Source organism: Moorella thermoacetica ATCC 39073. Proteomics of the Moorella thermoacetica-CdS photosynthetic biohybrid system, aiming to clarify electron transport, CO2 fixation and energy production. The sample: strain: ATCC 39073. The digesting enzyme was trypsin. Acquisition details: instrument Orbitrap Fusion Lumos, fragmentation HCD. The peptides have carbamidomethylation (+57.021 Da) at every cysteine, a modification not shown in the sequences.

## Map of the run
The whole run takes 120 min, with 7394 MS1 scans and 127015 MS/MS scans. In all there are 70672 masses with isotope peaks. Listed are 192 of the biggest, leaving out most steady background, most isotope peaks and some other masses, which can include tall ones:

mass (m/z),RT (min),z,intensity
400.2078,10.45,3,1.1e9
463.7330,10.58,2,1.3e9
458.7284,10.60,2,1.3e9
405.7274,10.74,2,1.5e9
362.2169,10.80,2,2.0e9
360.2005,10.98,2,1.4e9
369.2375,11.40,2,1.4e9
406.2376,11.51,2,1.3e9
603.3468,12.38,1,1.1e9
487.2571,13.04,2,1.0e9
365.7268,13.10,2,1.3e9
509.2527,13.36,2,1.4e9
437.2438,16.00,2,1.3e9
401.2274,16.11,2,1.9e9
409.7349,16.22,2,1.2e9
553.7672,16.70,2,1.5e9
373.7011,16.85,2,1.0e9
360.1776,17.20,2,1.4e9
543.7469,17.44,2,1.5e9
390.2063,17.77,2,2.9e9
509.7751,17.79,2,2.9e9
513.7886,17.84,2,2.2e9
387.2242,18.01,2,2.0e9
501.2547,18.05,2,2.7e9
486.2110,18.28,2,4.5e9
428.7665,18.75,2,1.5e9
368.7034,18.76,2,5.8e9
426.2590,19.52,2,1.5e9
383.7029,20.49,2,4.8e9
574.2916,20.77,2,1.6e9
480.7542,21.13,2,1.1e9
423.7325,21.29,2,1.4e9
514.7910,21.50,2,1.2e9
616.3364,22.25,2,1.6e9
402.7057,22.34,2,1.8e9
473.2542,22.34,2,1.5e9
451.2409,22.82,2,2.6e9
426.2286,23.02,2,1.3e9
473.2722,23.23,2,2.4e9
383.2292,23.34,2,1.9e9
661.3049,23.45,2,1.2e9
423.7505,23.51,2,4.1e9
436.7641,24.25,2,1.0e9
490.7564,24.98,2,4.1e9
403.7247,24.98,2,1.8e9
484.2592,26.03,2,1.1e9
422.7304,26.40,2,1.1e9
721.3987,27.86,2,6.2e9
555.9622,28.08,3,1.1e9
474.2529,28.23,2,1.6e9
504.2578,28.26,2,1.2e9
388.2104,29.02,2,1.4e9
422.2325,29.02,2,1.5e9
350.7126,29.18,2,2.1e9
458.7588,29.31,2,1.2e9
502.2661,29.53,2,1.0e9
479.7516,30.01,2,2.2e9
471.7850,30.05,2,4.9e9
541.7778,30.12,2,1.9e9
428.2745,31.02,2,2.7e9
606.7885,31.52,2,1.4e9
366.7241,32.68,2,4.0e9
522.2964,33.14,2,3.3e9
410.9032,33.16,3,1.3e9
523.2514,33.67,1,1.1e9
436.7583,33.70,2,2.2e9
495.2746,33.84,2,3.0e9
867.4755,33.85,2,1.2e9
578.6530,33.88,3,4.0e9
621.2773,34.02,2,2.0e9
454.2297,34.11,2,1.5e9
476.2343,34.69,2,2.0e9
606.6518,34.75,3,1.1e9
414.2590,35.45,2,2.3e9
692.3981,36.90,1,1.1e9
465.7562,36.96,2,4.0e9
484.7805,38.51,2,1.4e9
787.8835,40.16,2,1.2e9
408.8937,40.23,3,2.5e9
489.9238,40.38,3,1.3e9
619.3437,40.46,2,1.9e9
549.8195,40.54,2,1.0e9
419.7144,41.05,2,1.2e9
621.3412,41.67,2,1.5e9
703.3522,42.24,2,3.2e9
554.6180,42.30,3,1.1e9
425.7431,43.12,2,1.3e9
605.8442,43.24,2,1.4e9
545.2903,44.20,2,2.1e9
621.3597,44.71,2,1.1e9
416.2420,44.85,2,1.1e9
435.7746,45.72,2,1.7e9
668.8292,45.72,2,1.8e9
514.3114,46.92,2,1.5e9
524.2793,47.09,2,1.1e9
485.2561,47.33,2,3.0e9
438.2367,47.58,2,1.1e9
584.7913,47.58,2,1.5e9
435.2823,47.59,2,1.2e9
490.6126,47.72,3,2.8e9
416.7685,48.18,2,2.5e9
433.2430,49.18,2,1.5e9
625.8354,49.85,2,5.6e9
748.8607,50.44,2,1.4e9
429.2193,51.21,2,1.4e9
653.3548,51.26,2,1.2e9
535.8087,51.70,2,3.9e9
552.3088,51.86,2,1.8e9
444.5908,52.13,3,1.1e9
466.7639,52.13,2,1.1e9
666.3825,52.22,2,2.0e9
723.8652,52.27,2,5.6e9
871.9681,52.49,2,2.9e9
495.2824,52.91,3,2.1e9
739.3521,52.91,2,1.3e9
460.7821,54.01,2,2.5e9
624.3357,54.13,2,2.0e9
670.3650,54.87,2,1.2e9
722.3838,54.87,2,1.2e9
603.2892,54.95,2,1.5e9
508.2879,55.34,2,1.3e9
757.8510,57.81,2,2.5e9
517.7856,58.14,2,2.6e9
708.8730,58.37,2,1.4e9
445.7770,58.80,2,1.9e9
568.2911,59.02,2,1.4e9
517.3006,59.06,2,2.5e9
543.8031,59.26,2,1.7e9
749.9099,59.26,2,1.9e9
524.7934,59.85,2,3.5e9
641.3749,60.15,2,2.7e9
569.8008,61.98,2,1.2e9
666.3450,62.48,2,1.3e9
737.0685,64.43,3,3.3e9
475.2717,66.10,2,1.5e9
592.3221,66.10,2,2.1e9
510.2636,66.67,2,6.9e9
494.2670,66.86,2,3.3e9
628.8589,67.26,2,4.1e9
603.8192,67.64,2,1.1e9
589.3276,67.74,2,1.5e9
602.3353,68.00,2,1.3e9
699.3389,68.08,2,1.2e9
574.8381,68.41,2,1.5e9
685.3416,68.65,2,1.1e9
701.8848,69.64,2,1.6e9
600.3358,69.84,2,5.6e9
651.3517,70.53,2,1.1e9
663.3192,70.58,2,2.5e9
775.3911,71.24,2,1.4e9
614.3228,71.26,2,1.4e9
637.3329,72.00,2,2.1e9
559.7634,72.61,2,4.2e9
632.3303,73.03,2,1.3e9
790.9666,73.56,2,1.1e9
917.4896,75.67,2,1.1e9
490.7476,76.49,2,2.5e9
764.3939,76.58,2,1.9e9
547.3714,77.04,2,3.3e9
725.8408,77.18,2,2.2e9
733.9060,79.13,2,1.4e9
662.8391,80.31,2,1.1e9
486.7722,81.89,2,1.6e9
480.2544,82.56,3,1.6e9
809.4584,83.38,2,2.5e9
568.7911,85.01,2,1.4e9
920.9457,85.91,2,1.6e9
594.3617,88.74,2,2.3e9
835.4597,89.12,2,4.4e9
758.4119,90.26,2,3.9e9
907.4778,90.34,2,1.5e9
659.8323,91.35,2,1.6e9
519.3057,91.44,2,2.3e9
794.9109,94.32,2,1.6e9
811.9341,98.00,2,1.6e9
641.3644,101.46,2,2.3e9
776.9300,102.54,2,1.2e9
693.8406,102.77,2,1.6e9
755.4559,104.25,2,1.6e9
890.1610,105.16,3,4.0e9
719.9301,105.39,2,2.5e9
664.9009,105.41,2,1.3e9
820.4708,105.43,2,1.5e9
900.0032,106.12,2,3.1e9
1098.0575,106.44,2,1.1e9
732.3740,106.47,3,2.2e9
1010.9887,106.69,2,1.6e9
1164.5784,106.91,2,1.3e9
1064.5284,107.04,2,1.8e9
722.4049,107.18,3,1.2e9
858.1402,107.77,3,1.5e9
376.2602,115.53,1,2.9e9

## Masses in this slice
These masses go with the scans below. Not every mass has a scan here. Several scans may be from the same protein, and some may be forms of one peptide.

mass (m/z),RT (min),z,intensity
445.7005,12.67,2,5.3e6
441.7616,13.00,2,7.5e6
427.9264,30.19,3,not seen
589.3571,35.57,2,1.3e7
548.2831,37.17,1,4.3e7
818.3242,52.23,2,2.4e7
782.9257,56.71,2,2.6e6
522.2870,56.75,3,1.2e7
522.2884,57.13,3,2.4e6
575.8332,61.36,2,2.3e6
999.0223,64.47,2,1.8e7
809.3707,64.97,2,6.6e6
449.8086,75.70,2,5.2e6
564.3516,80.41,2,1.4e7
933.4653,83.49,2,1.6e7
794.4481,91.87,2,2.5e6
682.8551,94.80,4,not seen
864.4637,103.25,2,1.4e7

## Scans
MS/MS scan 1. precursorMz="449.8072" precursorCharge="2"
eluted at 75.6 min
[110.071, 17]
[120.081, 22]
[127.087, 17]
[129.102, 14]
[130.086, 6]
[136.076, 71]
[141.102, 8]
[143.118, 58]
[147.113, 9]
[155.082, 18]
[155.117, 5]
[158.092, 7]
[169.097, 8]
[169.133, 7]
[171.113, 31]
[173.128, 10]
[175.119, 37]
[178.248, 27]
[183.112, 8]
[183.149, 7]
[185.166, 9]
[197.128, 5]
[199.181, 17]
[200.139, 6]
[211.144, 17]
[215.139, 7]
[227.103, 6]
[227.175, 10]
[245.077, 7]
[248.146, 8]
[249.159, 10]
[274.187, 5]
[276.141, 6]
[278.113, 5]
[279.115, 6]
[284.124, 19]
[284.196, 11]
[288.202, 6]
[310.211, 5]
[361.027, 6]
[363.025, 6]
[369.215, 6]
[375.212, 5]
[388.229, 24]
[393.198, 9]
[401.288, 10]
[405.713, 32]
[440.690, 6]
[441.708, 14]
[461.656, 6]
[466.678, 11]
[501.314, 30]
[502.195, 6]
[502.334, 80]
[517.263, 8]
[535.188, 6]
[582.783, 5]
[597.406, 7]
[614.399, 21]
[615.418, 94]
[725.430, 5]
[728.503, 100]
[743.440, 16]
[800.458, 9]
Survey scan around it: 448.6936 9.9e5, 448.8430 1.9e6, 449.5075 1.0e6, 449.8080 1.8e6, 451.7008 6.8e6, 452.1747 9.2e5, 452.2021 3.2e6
Ion assignments: 143.118: a_2; 158.092: y_1-NH3; 171.113: b_2; 175.119: y_1; 197.128: internal LT-H2O; 199.181: internal IL-CO; 215.139: internal LT; 227.175: internal IL; 284.196: b_3; 288.202: y_2; 401.288: y_3; 502.334: y_4; 597.406: y_5-H2O; 615.418: y_5; 728.503: y_6
Assignment: AVILTLLR
Certainty: very strong, 99%
From: Transcriptional regulator (Moth_0159, Q2RM42)

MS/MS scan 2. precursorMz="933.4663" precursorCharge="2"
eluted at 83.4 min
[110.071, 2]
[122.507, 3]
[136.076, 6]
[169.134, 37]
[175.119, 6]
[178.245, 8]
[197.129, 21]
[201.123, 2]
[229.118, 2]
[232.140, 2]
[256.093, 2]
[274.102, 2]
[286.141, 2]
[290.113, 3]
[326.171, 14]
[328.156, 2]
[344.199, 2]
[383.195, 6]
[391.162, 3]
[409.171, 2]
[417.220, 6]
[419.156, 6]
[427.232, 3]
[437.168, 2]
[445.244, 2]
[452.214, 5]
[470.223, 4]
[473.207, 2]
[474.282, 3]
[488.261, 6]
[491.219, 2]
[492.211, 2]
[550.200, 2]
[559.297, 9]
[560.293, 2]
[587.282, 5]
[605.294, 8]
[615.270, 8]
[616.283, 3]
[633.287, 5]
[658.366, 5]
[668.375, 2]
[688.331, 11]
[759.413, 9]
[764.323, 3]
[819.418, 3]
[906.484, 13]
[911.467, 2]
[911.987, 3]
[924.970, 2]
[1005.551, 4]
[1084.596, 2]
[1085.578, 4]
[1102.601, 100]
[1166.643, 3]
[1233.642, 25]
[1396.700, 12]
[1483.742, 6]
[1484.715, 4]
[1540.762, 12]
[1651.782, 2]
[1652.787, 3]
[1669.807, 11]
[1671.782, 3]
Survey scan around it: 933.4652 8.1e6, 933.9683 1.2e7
Ion assignments: 136.076: imm(Y); 169.134: a_2; 175.119: y_1; 197.129: b_2; 201.123: internal TV; 229.118: internal VE; 232.140: y_2; 256.093: internal EGS-H2O; 274.102: internal EGS; 286.141: internal VEG; 326.171: b_3; 344.199: internal PVF; 383.195: b_4; 417.220: y_4; 437.168: internal EGSY; 445.244: internal PVFT; 452.214: b_5-H2O; 470.223: b_5; 488.261: y_5; 559.297: y_6; 605.294: a_6; 615.270: b_6-H2O; 633.287: b_6; 658.366: y_7; 759.413: y_8; 764.323: b_7; 906.484: y_9; 1005.551: y_10; 1084.596: y_11-H2O; 1085.578: y_11-NH3; 1102.601: y_11; 1233.642: y_12; 1396.700: y_13; 1483.742: y_14; 1540.762: y_15; 1651.782: y_16-H2O; 1652.787: y_16-NH3; 1669.807: y_16
Assignment: PVEGSYMPVFTVAAGQGR
Certainty: very strong, 99%
From: N(6)-L-threonylcarbamoyladenine synthase (Moth_1520, Q2RIB0)

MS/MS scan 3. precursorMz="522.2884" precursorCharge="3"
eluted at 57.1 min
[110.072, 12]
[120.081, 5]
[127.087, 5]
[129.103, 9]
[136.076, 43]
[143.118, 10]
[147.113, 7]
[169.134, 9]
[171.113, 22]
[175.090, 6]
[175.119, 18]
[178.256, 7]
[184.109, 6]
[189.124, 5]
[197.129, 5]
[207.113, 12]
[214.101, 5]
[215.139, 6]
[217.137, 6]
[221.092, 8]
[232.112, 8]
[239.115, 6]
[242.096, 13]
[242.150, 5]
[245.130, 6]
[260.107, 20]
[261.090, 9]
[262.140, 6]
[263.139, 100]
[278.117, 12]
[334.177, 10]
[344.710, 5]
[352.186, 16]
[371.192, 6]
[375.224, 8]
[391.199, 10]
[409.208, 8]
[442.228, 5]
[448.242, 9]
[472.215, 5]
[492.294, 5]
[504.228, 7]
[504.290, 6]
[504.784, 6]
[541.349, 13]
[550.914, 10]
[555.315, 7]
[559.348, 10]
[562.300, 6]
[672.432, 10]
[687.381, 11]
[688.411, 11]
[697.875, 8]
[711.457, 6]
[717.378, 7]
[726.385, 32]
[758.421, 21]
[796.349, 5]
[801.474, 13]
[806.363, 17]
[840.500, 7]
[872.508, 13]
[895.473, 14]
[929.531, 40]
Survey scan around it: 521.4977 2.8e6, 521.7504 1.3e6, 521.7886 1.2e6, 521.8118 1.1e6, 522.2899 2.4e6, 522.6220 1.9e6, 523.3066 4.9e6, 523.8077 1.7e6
Ion assignments: 110.072: imm(H); 143.118: a_2; 171.113: b_2; 175.119: y_1; 448.242: y_8^2+; 504.784: y_9^2+; 562.300: y_10^2+; 687.381: y_6; 697.875: y_13^2+; 717.378: y_14-H2O^2+; 726.385: y_14^2+; 758.421: y_7; 895.473: y_8
Assignment: LGGTLDLHAGQLVDR
Certainty: very strong, 99%
From: N(6)-L-threonylcarbamoyladenine synthase (Moth_1520, Q2RIB0)
Probable second peptide in the scan: IGAEIAIIDK/2 at m/z 521.81, with 147.113: y_1; 242.150: b_3; 262.140: y_2; 371.192: b_4; 375.224: y_3; 555.315: b_6; 559.348: y_5; 672.432: y_6; 801.474: y_7; 872.508: y_8; 929.531: y_9

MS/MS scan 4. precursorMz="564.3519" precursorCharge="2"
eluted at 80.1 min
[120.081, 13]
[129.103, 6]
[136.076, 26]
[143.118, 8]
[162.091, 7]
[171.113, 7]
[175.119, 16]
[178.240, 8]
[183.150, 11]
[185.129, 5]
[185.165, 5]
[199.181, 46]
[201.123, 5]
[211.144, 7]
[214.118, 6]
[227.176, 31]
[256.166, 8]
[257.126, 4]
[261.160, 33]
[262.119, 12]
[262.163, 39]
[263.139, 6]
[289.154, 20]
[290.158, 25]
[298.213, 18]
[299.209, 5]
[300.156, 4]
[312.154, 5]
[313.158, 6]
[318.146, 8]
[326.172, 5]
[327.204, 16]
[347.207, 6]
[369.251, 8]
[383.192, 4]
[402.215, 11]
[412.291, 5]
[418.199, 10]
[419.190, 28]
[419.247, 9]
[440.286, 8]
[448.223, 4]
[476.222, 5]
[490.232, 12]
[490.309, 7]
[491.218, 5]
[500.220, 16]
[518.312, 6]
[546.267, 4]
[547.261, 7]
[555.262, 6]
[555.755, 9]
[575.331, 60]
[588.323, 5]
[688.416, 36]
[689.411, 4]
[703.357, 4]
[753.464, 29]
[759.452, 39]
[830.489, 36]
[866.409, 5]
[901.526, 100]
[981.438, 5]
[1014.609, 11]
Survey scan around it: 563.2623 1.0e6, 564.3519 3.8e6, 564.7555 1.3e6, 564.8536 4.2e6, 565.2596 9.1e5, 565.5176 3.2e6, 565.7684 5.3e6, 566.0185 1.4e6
Ion assignments: 120.081: imm(F); 143.118: internal LG-CO; 171.113: internal LG; 175.119: y_1; 185.129: internal LA; 199.181: a_2; 214.118: internal AAA; 227.176: b_2; 256.166: internal LAA; 298.213: b_3; 327.204: internal LAAA; 369.251: b_4; 402.215: y_3-NH3; 412.291: a_5; 440.286: b_5; 518.312: y_4; 575.331: y_5; 688.416: y_6; 759.452: y_7; 830.489: y_8; 901.526: y_9; 1014.609: y_10
Assignment: ILAAALGVPFR
Certainty: very strong, 99%
From: N(6)-L-threonylcarbamoyladenine synthase (Moth_1520, Q2RIB0)

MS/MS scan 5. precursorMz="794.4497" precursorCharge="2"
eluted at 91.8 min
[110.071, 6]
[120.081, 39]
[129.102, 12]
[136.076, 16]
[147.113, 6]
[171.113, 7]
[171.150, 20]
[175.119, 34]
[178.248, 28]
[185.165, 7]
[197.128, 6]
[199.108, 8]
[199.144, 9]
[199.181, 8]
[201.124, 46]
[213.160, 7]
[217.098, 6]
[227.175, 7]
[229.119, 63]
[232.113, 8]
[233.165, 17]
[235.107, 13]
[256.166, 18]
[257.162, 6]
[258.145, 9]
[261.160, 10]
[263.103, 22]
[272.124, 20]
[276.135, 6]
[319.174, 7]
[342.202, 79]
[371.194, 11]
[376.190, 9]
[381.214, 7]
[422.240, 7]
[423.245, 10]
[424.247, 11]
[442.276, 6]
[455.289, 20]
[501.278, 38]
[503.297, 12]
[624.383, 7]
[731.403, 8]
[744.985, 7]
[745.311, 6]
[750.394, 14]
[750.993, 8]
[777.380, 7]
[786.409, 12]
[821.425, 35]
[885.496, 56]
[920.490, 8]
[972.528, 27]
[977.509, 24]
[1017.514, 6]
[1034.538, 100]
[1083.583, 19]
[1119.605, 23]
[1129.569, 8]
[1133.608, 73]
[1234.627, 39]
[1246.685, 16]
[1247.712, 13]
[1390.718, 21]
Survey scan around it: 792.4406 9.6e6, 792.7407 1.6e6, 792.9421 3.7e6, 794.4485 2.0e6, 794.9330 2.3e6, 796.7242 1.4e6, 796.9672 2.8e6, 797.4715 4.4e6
Ion assignments: 136.076: imm(Y); 171.113: internal VA; 175.119: y_1; 185.165: internal IV-CO; 199.181: internal IL-CO; 201.124: a_2; 213.160: internal IV; 227.175: internal IL; 229.119: b_2; 342.202: b_3; 455.289: b_4; 750.394: y_6; 821.425: y_7; 920.490: y_8; 977.509: y_9; 1017.514: y_10-NH3; 1034.538: y_10; 1119.605: b_12-H2O; 1133.608: y_11; 1246.685: y_12
Assignment: DILIVGGVAANNYLR
Certainty: very strong, 99%
From: N(6)-L-threonylcarbamoyladenine synthase (Moth_1520, Q2RIB0)
Probable second peptide in the scan: VVGVDFSPAMLQVAR/2 at m/z 794.93, with 199.144: b_2; 256.166: b_3; 885.496: y_8; 972.528: y_9; 1234.627: y_11; 1390.718: y_13

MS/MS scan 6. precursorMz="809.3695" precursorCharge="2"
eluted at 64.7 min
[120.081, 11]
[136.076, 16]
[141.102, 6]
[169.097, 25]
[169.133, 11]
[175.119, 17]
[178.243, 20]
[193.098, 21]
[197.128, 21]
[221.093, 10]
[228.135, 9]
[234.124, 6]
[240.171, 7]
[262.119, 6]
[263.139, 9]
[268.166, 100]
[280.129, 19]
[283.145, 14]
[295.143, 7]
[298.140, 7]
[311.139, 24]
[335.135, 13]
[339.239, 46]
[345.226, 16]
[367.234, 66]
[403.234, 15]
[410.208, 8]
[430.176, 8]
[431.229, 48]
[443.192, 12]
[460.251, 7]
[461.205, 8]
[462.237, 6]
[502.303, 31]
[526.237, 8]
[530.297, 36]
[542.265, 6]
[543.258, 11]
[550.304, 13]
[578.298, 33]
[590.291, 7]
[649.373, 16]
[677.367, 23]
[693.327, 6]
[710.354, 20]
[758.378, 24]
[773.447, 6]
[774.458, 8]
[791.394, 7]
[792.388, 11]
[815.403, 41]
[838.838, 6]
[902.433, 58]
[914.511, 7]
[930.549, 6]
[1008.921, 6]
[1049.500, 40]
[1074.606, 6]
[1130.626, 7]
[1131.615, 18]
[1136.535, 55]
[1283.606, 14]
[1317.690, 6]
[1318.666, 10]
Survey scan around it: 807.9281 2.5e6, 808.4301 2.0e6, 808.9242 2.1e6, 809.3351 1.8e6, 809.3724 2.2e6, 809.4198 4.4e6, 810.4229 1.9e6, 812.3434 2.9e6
Ion assignments: 120.081: imm(F); 136.076: imm(Y); 175.119: y_1; 193.098: a_2; 221.093: b_2; 335.135: b_3; 590.291: y_5; 758.378: y_7; 815.403: y_8; 902.433: y_9; 1049.500: y_10; 1136.535: y_11; 1283.606: y_12
Assignment: GYNFSFSGPASQAER
Certainty: very strong, 99%
From: N(6)-L-threonylcarbamoyladenine synthase (Moth_1520, Q2RIB0)

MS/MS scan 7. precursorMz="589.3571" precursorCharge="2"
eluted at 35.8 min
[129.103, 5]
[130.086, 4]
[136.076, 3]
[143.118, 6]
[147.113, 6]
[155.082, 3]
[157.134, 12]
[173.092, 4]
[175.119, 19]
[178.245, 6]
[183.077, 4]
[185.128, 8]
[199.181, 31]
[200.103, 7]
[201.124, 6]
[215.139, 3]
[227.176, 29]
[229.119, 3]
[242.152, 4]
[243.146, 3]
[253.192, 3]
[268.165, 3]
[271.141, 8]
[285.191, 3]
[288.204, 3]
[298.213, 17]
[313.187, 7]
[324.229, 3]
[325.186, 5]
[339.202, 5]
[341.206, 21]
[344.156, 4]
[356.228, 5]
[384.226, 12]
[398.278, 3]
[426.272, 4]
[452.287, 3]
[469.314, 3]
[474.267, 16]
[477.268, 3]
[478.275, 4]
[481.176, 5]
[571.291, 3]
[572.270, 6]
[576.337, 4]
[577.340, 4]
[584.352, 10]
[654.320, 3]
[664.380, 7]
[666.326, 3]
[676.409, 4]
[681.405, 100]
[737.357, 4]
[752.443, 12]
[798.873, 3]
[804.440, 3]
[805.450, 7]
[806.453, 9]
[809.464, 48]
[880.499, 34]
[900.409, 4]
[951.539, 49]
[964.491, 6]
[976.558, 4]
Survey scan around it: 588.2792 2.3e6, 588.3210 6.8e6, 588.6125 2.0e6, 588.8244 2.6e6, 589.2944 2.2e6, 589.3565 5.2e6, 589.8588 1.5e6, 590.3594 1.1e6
Ion assignments: 157.134: internal LA-CO; 175.119: y_1; 185.128: internal LA; 199.181: a_2; 200.103: internal AAG; 227.176: b_2; 242.152: internal AAV; 271.141: internal AAGA; 298.213: b_3; 313.187: internal LAAG; 339.202: internal PAAV; 341.206: y_7^2+; 398.278: a_5; 426.272: b_5; 584.352: y_6; 664.380: y_7-NH3; 681.405: y_7; 752.443: y_8; 809.464: y_9; 880.499: y_10; 951.539: y_11
Assignment: LLAAGAPPAAVAR
Certainty: very strong, 99%
From: N(6)-L-threonylcarbamoyladenine synthase (Moth_1520, Q2RIB0)

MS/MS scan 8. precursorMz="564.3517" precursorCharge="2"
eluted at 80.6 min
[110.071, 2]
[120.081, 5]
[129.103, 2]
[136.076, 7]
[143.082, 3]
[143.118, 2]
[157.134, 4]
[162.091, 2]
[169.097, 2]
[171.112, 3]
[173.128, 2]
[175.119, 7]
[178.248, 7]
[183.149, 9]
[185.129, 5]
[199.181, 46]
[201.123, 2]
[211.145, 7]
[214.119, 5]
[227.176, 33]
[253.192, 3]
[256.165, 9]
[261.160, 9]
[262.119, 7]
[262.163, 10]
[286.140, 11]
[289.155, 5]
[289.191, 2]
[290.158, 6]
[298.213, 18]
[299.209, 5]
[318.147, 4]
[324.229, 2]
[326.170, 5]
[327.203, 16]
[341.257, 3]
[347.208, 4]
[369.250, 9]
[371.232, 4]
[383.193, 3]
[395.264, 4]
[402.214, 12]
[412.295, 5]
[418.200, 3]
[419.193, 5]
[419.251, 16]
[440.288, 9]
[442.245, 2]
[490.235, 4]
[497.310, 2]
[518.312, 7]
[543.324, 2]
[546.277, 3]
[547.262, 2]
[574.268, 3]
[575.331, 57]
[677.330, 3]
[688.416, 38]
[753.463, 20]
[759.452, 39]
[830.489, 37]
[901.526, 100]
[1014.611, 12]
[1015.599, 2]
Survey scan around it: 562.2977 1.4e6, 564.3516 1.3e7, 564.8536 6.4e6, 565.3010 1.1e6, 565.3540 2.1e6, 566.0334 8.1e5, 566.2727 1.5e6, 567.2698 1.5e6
The same precursor as scan 4 and at about the same time. Recurring here: that scan's y_1, y_4, y_5, y_6, y_7, y_8, y_9 and y_10.
Ion assignments: 120.081: imm(F); 143.082: internal AA; 143.118: internal LG-CO; 157.134: internal LA-CO; 171.112: internal LG; 175.119: y_1; 185.129: internal LA; 199.181: a_2; 214.119: internal AAA; 227.176: b_2; 256.165: internal LAA; 298.213: b_3; 327.203: internal LAAA; 341.257: a_4; 369.250: b_4; 402.214: y_3-NH3; 412.295: a_5; 440.288: b_5; 518.312: y_4; 575.331: y_5; 688.416: y_6; 759.452: y_7; 830.489: y_8; 901.526: y_9; 1014.611: y_10
Assignment: ILAAALGVPFR
Certainty: very strong, 99%
From: N(6)-L-threonylcarbamoyladenine synthase (Moth_1520, Q2RIB0)

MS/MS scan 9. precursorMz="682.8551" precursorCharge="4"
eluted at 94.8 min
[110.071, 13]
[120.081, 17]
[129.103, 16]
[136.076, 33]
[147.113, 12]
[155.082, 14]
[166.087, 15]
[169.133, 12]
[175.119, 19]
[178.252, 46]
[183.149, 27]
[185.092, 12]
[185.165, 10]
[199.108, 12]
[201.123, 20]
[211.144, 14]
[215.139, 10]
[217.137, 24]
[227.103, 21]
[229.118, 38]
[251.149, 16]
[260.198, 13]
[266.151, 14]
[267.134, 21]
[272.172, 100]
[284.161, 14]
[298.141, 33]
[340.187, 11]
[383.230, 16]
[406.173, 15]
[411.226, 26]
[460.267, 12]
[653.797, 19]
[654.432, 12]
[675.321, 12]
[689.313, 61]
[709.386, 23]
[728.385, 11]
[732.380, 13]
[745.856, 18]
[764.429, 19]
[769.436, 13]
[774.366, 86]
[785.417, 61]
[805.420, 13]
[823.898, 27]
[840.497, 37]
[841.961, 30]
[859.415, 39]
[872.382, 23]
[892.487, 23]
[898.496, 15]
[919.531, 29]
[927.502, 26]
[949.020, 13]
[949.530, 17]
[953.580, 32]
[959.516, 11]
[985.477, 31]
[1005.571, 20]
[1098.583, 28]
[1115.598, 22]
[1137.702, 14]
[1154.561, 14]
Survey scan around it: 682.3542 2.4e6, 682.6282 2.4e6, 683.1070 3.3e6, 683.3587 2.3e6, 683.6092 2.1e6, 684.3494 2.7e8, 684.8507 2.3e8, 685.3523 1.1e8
Ion assignments: 110.071: imm(H); 120.081: imm(F); 175.119: y_1; 251.149: b_2; 272.172: y_2; 298.141: internal APE; 653.797: b_12^2+; 689.313: b_13^2+; 728.385: y_6; 745.856: b_14^2+; 774.366: b_15^2+; 785.417: y_7; 823.898: b_16^2+; 859.415: b_17^2+; 898.496: y_8
Assignment: LHFAAPEHSSDNAIGVALLGLDIDPR
Certainty: strong, 85%

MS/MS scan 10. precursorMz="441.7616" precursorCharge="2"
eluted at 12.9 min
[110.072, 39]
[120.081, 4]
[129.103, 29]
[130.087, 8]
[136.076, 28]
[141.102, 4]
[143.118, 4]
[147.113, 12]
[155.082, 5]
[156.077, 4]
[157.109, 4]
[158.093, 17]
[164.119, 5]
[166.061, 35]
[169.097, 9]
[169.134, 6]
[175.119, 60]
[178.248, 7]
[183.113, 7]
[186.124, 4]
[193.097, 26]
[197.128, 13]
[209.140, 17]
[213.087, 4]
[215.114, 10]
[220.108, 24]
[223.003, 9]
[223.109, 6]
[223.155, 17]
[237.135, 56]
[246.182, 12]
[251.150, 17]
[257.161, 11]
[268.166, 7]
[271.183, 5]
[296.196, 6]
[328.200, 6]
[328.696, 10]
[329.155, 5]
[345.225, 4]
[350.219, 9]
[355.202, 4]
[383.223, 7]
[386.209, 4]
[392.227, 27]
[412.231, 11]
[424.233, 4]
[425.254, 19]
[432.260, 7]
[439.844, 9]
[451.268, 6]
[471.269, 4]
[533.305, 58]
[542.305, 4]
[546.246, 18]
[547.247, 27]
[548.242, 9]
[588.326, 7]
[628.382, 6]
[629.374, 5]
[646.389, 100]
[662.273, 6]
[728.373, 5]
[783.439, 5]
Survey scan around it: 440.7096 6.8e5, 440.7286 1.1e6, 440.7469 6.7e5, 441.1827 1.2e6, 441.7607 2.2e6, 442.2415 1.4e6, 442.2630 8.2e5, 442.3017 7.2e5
Ion assignments: 110.072: imm(H); 157.109: y_1-H2O; 158.093: y_1-NH3; 175.119: y_1; 209.140: a_2; 223.155: internal HL-CO; 237.135: b_2; 251.150: internal HL; 257.161: y_2-NH3; 328.200: y_3-NH3; 345.225: y_3; 350.219: b_3; 383.223: y_7-H2O^2+; 392.227: y_7^2+; 432.260: y_4; 451.268: b_4; 533.305: y_5; 628.382: y_6-H2O; 646.389: y_6
Assignment: VHLTSAVR
Certainty: very strong, 99%
From: N(6)-L-threonylcarbamoyladenine synthase (Moth_1520, Q2RIB0)

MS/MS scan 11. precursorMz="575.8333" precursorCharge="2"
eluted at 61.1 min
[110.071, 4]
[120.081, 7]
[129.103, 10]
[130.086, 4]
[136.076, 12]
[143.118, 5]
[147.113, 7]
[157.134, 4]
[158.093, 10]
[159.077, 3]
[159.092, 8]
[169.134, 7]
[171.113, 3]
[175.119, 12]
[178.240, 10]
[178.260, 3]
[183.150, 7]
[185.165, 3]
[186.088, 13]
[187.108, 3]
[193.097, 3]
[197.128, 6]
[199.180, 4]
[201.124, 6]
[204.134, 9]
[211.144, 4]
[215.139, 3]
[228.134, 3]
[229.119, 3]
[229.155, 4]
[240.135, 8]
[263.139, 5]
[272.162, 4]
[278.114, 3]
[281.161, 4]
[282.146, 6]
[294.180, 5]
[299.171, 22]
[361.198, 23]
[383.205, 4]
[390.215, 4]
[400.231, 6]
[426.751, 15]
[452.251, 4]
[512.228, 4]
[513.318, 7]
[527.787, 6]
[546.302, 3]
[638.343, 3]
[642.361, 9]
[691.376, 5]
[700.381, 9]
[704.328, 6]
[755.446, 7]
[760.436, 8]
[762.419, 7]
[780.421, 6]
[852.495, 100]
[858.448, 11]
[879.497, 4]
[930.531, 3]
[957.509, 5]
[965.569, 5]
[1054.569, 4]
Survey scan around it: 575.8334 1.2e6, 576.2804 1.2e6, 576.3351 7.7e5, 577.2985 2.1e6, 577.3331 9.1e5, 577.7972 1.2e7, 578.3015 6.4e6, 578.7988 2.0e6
Ion assignments: 158.093: a_2; 175.119: y_1; 183.150: internal LP-CO; 186.088: b_2; 211.144: internal LP; 281.161: b_3-H2O; 282.146: b_3-NH3; 299.171: b_3; 383.205: y_3-NH3; 400.231: y_3; 426.751: y_7^2+; 513.318: y_4; 642.361: y_5; 755.446: y_6; 852.495: y_7; 965.569: y_8
Assignment: NALPLELPQR
Certainty: very strong, 99%
From: Transcriptional regulator (Moth_0159, Q2RM42)

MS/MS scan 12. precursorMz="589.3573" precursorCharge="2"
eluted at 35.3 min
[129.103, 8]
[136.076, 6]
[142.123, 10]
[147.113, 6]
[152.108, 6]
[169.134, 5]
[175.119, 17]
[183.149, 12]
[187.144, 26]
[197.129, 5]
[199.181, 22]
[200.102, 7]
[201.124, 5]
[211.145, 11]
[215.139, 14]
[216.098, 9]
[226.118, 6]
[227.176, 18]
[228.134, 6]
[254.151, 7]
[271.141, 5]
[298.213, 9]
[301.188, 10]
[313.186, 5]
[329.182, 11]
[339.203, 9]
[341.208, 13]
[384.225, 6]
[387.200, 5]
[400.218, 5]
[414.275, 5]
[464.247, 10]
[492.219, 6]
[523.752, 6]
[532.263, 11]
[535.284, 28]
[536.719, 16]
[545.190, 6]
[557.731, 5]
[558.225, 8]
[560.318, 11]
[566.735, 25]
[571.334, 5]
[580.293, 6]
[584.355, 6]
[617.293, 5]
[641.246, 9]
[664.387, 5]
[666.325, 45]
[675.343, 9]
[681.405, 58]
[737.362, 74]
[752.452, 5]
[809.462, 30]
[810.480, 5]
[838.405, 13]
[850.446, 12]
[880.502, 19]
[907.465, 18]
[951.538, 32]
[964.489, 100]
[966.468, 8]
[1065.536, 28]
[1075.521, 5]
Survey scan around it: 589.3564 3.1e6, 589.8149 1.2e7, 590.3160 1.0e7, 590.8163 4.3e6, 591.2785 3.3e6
Same precursor as scan 7 and at about the same time. The peaks in common include that scan's b_3, y_1, y_6, y_7, y_7^2+, y_9, y_10 and y_11.
Ion assignments: 175.119: y_1; 199.181: a_2; 200.102: internal AAG; 226.118: internal GAP; 227.176: b_2; 271.141: internal AAGA; 298.213: b_3; 313.186: internal LAAG; 339.203: internal PAAV; 341.208: y_7^2+; 584.355: y_6; 681.405: y_7; 809.462: y_9; 880.502: y_10; 951.538: y_11
Assignment: LLAAGAPPAAVAR
Certainty: very strong, 99%
From: N(6)-L-threonylcarbamoyladenine synthase (Moth_1520, Q2RIB0)
Probable second peptide in the scan: LTGGLAMASTTR/2 at m/z 589.81, with 215.139: b_2; 329.182: b_4; 464.247: y_4; 535.284: y_5; 666.325: y_6; 737.362: y_7; 850.446: y_8; 907.465: y_9; 964.489: y_10; 1065.536: y_11

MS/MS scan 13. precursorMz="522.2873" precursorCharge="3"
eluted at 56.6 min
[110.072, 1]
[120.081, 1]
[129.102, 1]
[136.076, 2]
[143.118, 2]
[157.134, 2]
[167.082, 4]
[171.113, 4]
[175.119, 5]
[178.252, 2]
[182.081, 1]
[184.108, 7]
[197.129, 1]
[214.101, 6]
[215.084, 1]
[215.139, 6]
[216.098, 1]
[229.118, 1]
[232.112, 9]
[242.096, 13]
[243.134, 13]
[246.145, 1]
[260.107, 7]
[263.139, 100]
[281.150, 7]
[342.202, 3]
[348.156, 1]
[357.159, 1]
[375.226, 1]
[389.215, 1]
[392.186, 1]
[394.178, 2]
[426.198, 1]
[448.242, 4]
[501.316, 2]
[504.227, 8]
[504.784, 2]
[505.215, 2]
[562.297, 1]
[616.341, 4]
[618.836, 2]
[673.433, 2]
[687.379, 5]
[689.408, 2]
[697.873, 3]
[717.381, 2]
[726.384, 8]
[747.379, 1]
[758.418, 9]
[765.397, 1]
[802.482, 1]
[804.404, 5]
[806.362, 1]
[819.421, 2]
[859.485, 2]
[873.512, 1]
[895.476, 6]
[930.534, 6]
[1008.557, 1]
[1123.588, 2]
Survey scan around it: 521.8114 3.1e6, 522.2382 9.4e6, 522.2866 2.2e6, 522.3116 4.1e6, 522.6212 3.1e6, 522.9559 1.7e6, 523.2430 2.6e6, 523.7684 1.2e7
The same precursor as scan 3. Shared peaks include that scan's y_6, y_7, y_8, y_8^2+, y_9^2+, y_10^2+, y_13^2+ and y_14^2+.
Ion assignments: 110.072: imm(H); 143.118: a_2; 171.113: b_2; 175.119: y_1; 389.215: y_3; 448.242: y_8^2+; 504.784: y_9^2+; 562.297: y_10^2+; 618.836: y_11^2+; 687.379: y_6; 697.873: y_13^2+; 717.381: y_14-H2O^2+; 726.384: y_14^2+; 758.418: y_7; 895.476: y_8; 1008.557: y_9; 1123.588: y_10
Assignment: LGGTLDLHAGQLVDR
Certainty: very strong, 99%
From: N(6)-L-threonylcarbamoyladenine synthase (Moth_1520, Q2RIB0)

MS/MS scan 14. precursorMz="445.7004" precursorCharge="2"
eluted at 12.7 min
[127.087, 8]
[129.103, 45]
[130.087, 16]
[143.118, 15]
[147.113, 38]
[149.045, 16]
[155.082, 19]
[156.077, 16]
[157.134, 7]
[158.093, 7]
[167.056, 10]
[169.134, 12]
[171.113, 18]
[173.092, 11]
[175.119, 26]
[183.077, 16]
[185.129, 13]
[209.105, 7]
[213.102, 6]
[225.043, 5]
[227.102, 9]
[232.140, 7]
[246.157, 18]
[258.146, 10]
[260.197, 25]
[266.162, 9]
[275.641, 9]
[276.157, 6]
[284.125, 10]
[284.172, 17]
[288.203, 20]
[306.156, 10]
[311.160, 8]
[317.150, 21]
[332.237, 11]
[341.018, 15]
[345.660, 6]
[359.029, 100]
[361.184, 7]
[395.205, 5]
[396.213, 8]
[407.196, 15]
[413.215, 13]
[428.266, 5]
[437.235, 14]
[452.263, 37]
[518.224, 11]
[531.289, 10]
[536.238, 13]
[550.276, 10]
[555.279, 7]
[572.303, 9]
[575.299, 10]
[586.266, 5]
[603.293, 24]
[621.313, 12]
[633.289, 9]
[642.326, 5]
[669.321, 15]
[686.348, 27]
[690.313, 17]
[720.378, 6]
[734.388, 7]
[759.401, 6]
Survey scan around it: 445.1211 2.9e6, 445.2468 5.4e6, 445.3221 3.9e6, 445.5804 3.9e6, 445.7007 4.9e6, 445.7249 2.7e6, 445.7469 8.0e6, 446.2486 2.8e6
Ion assignments: 129.103: y_1-H2O; 130.087: y_1-NH3; 147.113: y_1; 173.092: a_2; 183.077: b_2-H2O; 258.146: y_2-H2O; 276.157: y_2; 284.125: internal GPE; 317.150: y_5^2+; 345.660: y_6^2+; 407.196: y_3; 518.224: y_4-H2O; 536.238: y_4; 633.289: y_5; 690.313: y_6
Assignment: EAGPEMEK
Certainty: very strong, 99%
From: N(6)-L-threonylcarbamoyladenine synthase (Moth_1520, Q2RIB0)

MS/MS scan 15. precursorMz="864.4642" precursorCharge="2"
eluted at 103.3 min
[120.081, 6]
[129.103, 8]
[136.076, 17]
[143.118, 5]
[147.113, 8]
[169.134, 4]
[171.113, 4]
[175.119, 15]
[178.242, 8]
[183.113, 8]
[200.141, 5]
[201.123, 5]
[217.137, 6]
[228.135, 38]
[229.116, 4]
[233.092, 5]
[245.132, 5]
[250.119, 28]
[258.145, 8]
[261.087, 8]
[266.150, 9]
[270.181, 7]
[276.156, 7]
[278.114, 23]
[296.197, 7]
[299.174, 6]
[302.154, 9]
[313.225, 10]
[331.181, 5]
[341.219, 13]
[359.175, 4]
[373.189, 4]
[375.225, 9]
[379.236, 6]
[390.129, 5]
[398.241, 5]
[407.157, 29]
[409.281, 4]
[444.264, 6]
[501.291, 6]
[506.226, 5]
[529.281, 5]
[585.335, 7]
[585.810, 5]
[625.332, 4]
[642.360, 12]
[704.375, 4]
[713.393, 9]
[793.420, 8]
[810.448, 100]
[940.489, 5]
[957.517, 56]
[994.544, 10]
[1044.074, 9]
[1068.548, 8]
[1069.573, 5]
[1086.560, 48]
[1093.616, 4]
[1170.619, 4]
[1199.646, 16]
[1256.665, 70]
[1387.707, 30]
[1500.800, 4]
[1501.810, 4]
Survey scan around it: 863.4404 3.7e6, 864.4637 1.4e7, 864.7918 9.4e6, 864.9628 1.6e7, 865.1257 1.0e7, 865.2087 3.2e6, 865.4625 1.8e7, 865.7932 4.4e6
Ion assignments: 120.081: imm(F); 143.118: internal GL-CO; 171.113: internal GL; 175.119: y_1; 200.141: a_3; 217.137: internal LM-CO; 228.135: b_3; 245.132: internal LM; 270.181: internal GVL; 302.154: internal LMG; 313.225: a_4; 341.219: b_4; 373.189: internal FPAG; 529.281: b_6; 585.335: y_5; 625.332: y_6-NH3; 642.360: b_7; 713.393: y_7; 793.420: y_8-NH3; 810.448: y_8; 940.489: y_9-NH3; 957.517: y_9; 1068.548: b_11-H2O; 1086.560: b_11; 1199.646: y_11; 1256.665: y_12; 1387.707: y_13; 1500.800: y_14; 1501.810: y_14 isotope
Assignment: AGVLMGLEFPAGPALER
Certainty: very strong, 99%
From: N(6)-L-threonylcarbamoyladenine synthase (Moth_1520, Q2RIB0)

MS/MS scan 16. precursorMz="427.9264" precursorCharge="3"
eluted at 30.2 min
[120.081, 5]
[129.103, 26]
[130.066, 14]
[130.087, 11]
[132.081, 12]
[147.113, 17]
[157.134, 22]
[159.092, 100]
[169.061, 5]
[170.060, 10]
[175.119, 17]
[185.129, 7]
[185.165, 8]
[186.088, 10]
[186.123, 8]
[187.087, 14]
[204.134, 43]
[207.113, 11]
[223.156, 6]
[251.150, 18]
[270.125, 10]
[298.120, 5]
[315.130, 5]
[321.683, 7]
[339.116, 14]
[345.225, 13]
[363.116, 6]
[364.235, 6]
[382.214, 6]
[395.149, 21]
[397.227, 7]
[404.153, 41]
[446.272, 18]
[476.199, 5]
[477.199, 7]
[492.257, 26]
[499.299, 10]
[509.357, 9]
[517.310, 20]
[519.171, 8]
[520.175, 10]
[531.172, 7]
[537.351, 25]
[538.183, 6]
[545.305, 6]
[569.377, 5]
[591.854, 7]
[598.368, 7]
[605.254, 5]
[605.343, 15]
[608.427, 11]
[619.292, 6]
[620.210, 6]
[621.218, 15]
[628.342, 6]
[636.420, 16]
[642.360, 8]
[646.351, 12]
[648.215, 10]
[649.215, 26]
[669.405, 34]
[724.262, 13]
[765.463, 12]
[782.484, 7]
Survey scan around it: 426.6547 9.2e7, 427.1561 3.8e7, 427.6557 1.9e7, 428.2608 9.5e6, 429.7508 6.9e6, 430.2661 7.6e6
Ion assignments: 175.119: y_1; 185.165: a_2; 345.225: y_3; 446.272: y_4; 499.299: y_5-H2O; 509.357: a_5; 517.310: y_5; 537.351: b_5; 591.854: y_11^2+; 608.427: a_6; 628.342: y_6-H2O; 636.420: b_6; 646.351: y_6; 765.463: b_7
Assignment: VLRPAVEATGLR
Certainty: very strong, 99%
From: N(6)-L-threonylcarbamoyladenine synthase (Moth_1520, Q2RIB0)

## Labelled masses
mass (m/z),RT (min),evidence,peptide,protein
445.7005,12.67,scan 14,EAGPEMEK,N(6)-L-threonylcarbamoyladenine synthase (Q2RIB0)
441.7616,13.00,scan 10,VHLTSAVR,N(6)-L-threonylcarbamoyladenine synthase (Q2RIB0)
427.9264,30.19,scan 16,VLRPAVEATGLR,N(6)-L-threonylcarbamoyladenine synthase (Q2RIB0)
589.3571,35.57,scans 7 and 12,LLAAGAPPAAVAR,N(6)-L-threonylcarbamoyladenine synthase (Q2RIB0)
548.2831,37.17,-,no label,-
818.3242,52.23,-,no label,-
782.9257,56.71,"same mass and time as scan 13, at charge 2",LGGTLDLHAGQLVDR,N(6)-L-threonylcarbamoyladenine synthase (Q2RIB0)
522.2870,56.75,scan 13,LGGTLDLHAGQLVDR,N(6)-L-threonylcarbamoyladenine synthase (Q2RIB0)
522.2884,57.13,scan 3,LGGTLDLHAGQLVDR,N(6)-L-threonylcarbamoyladenine synthase (Q2RIB0)
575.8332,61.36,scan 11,NALPLELPQR,Transcriptional regulator (Q2RM42)
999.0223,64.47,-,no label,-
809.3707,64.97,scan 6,GYNFSFSGPASQAER,N(6)-L-threonylcarbamoyladenine synthase (Q2RIB0)
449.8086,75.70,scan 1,AVILTLLR,Transcriptional regulator (Q2RM42)
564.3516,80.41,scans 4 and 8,ILAAALGVPFR,N(6)-L-threonylcarbamoyladenine synthase (Q2RIB0)
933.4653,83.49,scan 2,PVEGSYMPVFTVAAGQGR,N(6)-L-threonylcarbamoyladenine synthase (Q2RIB0)
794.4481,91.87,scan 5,DILIVGGVAANNYLR,N(6)-L-threonylcarbamoyladenine synthase (Q2RIB0)
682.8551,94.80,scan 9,LHFAAPEHSSDNAIGVALLGLDIDPR,-
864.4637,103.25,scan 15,AGVLMGLEFPAGPALER,N(6)-L-threonylcarbamoyladenine synthase (Q2RIB0)

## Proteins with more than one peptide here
- Scans 1 and 11: 2 peptides of Transcriptional regulator (Moth_0159, Q2RM42). These scans cover residues 89-98 and 108-115 of its 122 residues.
- Scans 2, 3, 4, 5, 6, 7, 8, 10, 12, 13, 14, 15 and 16: 10 peptides of N(6)-L-threonylcarbamoyladenine synthase (Moth_1520, Q2RIB0). These scans cover residues 81-109, 160-191, 195-238 and 251-277 of its 321 residues.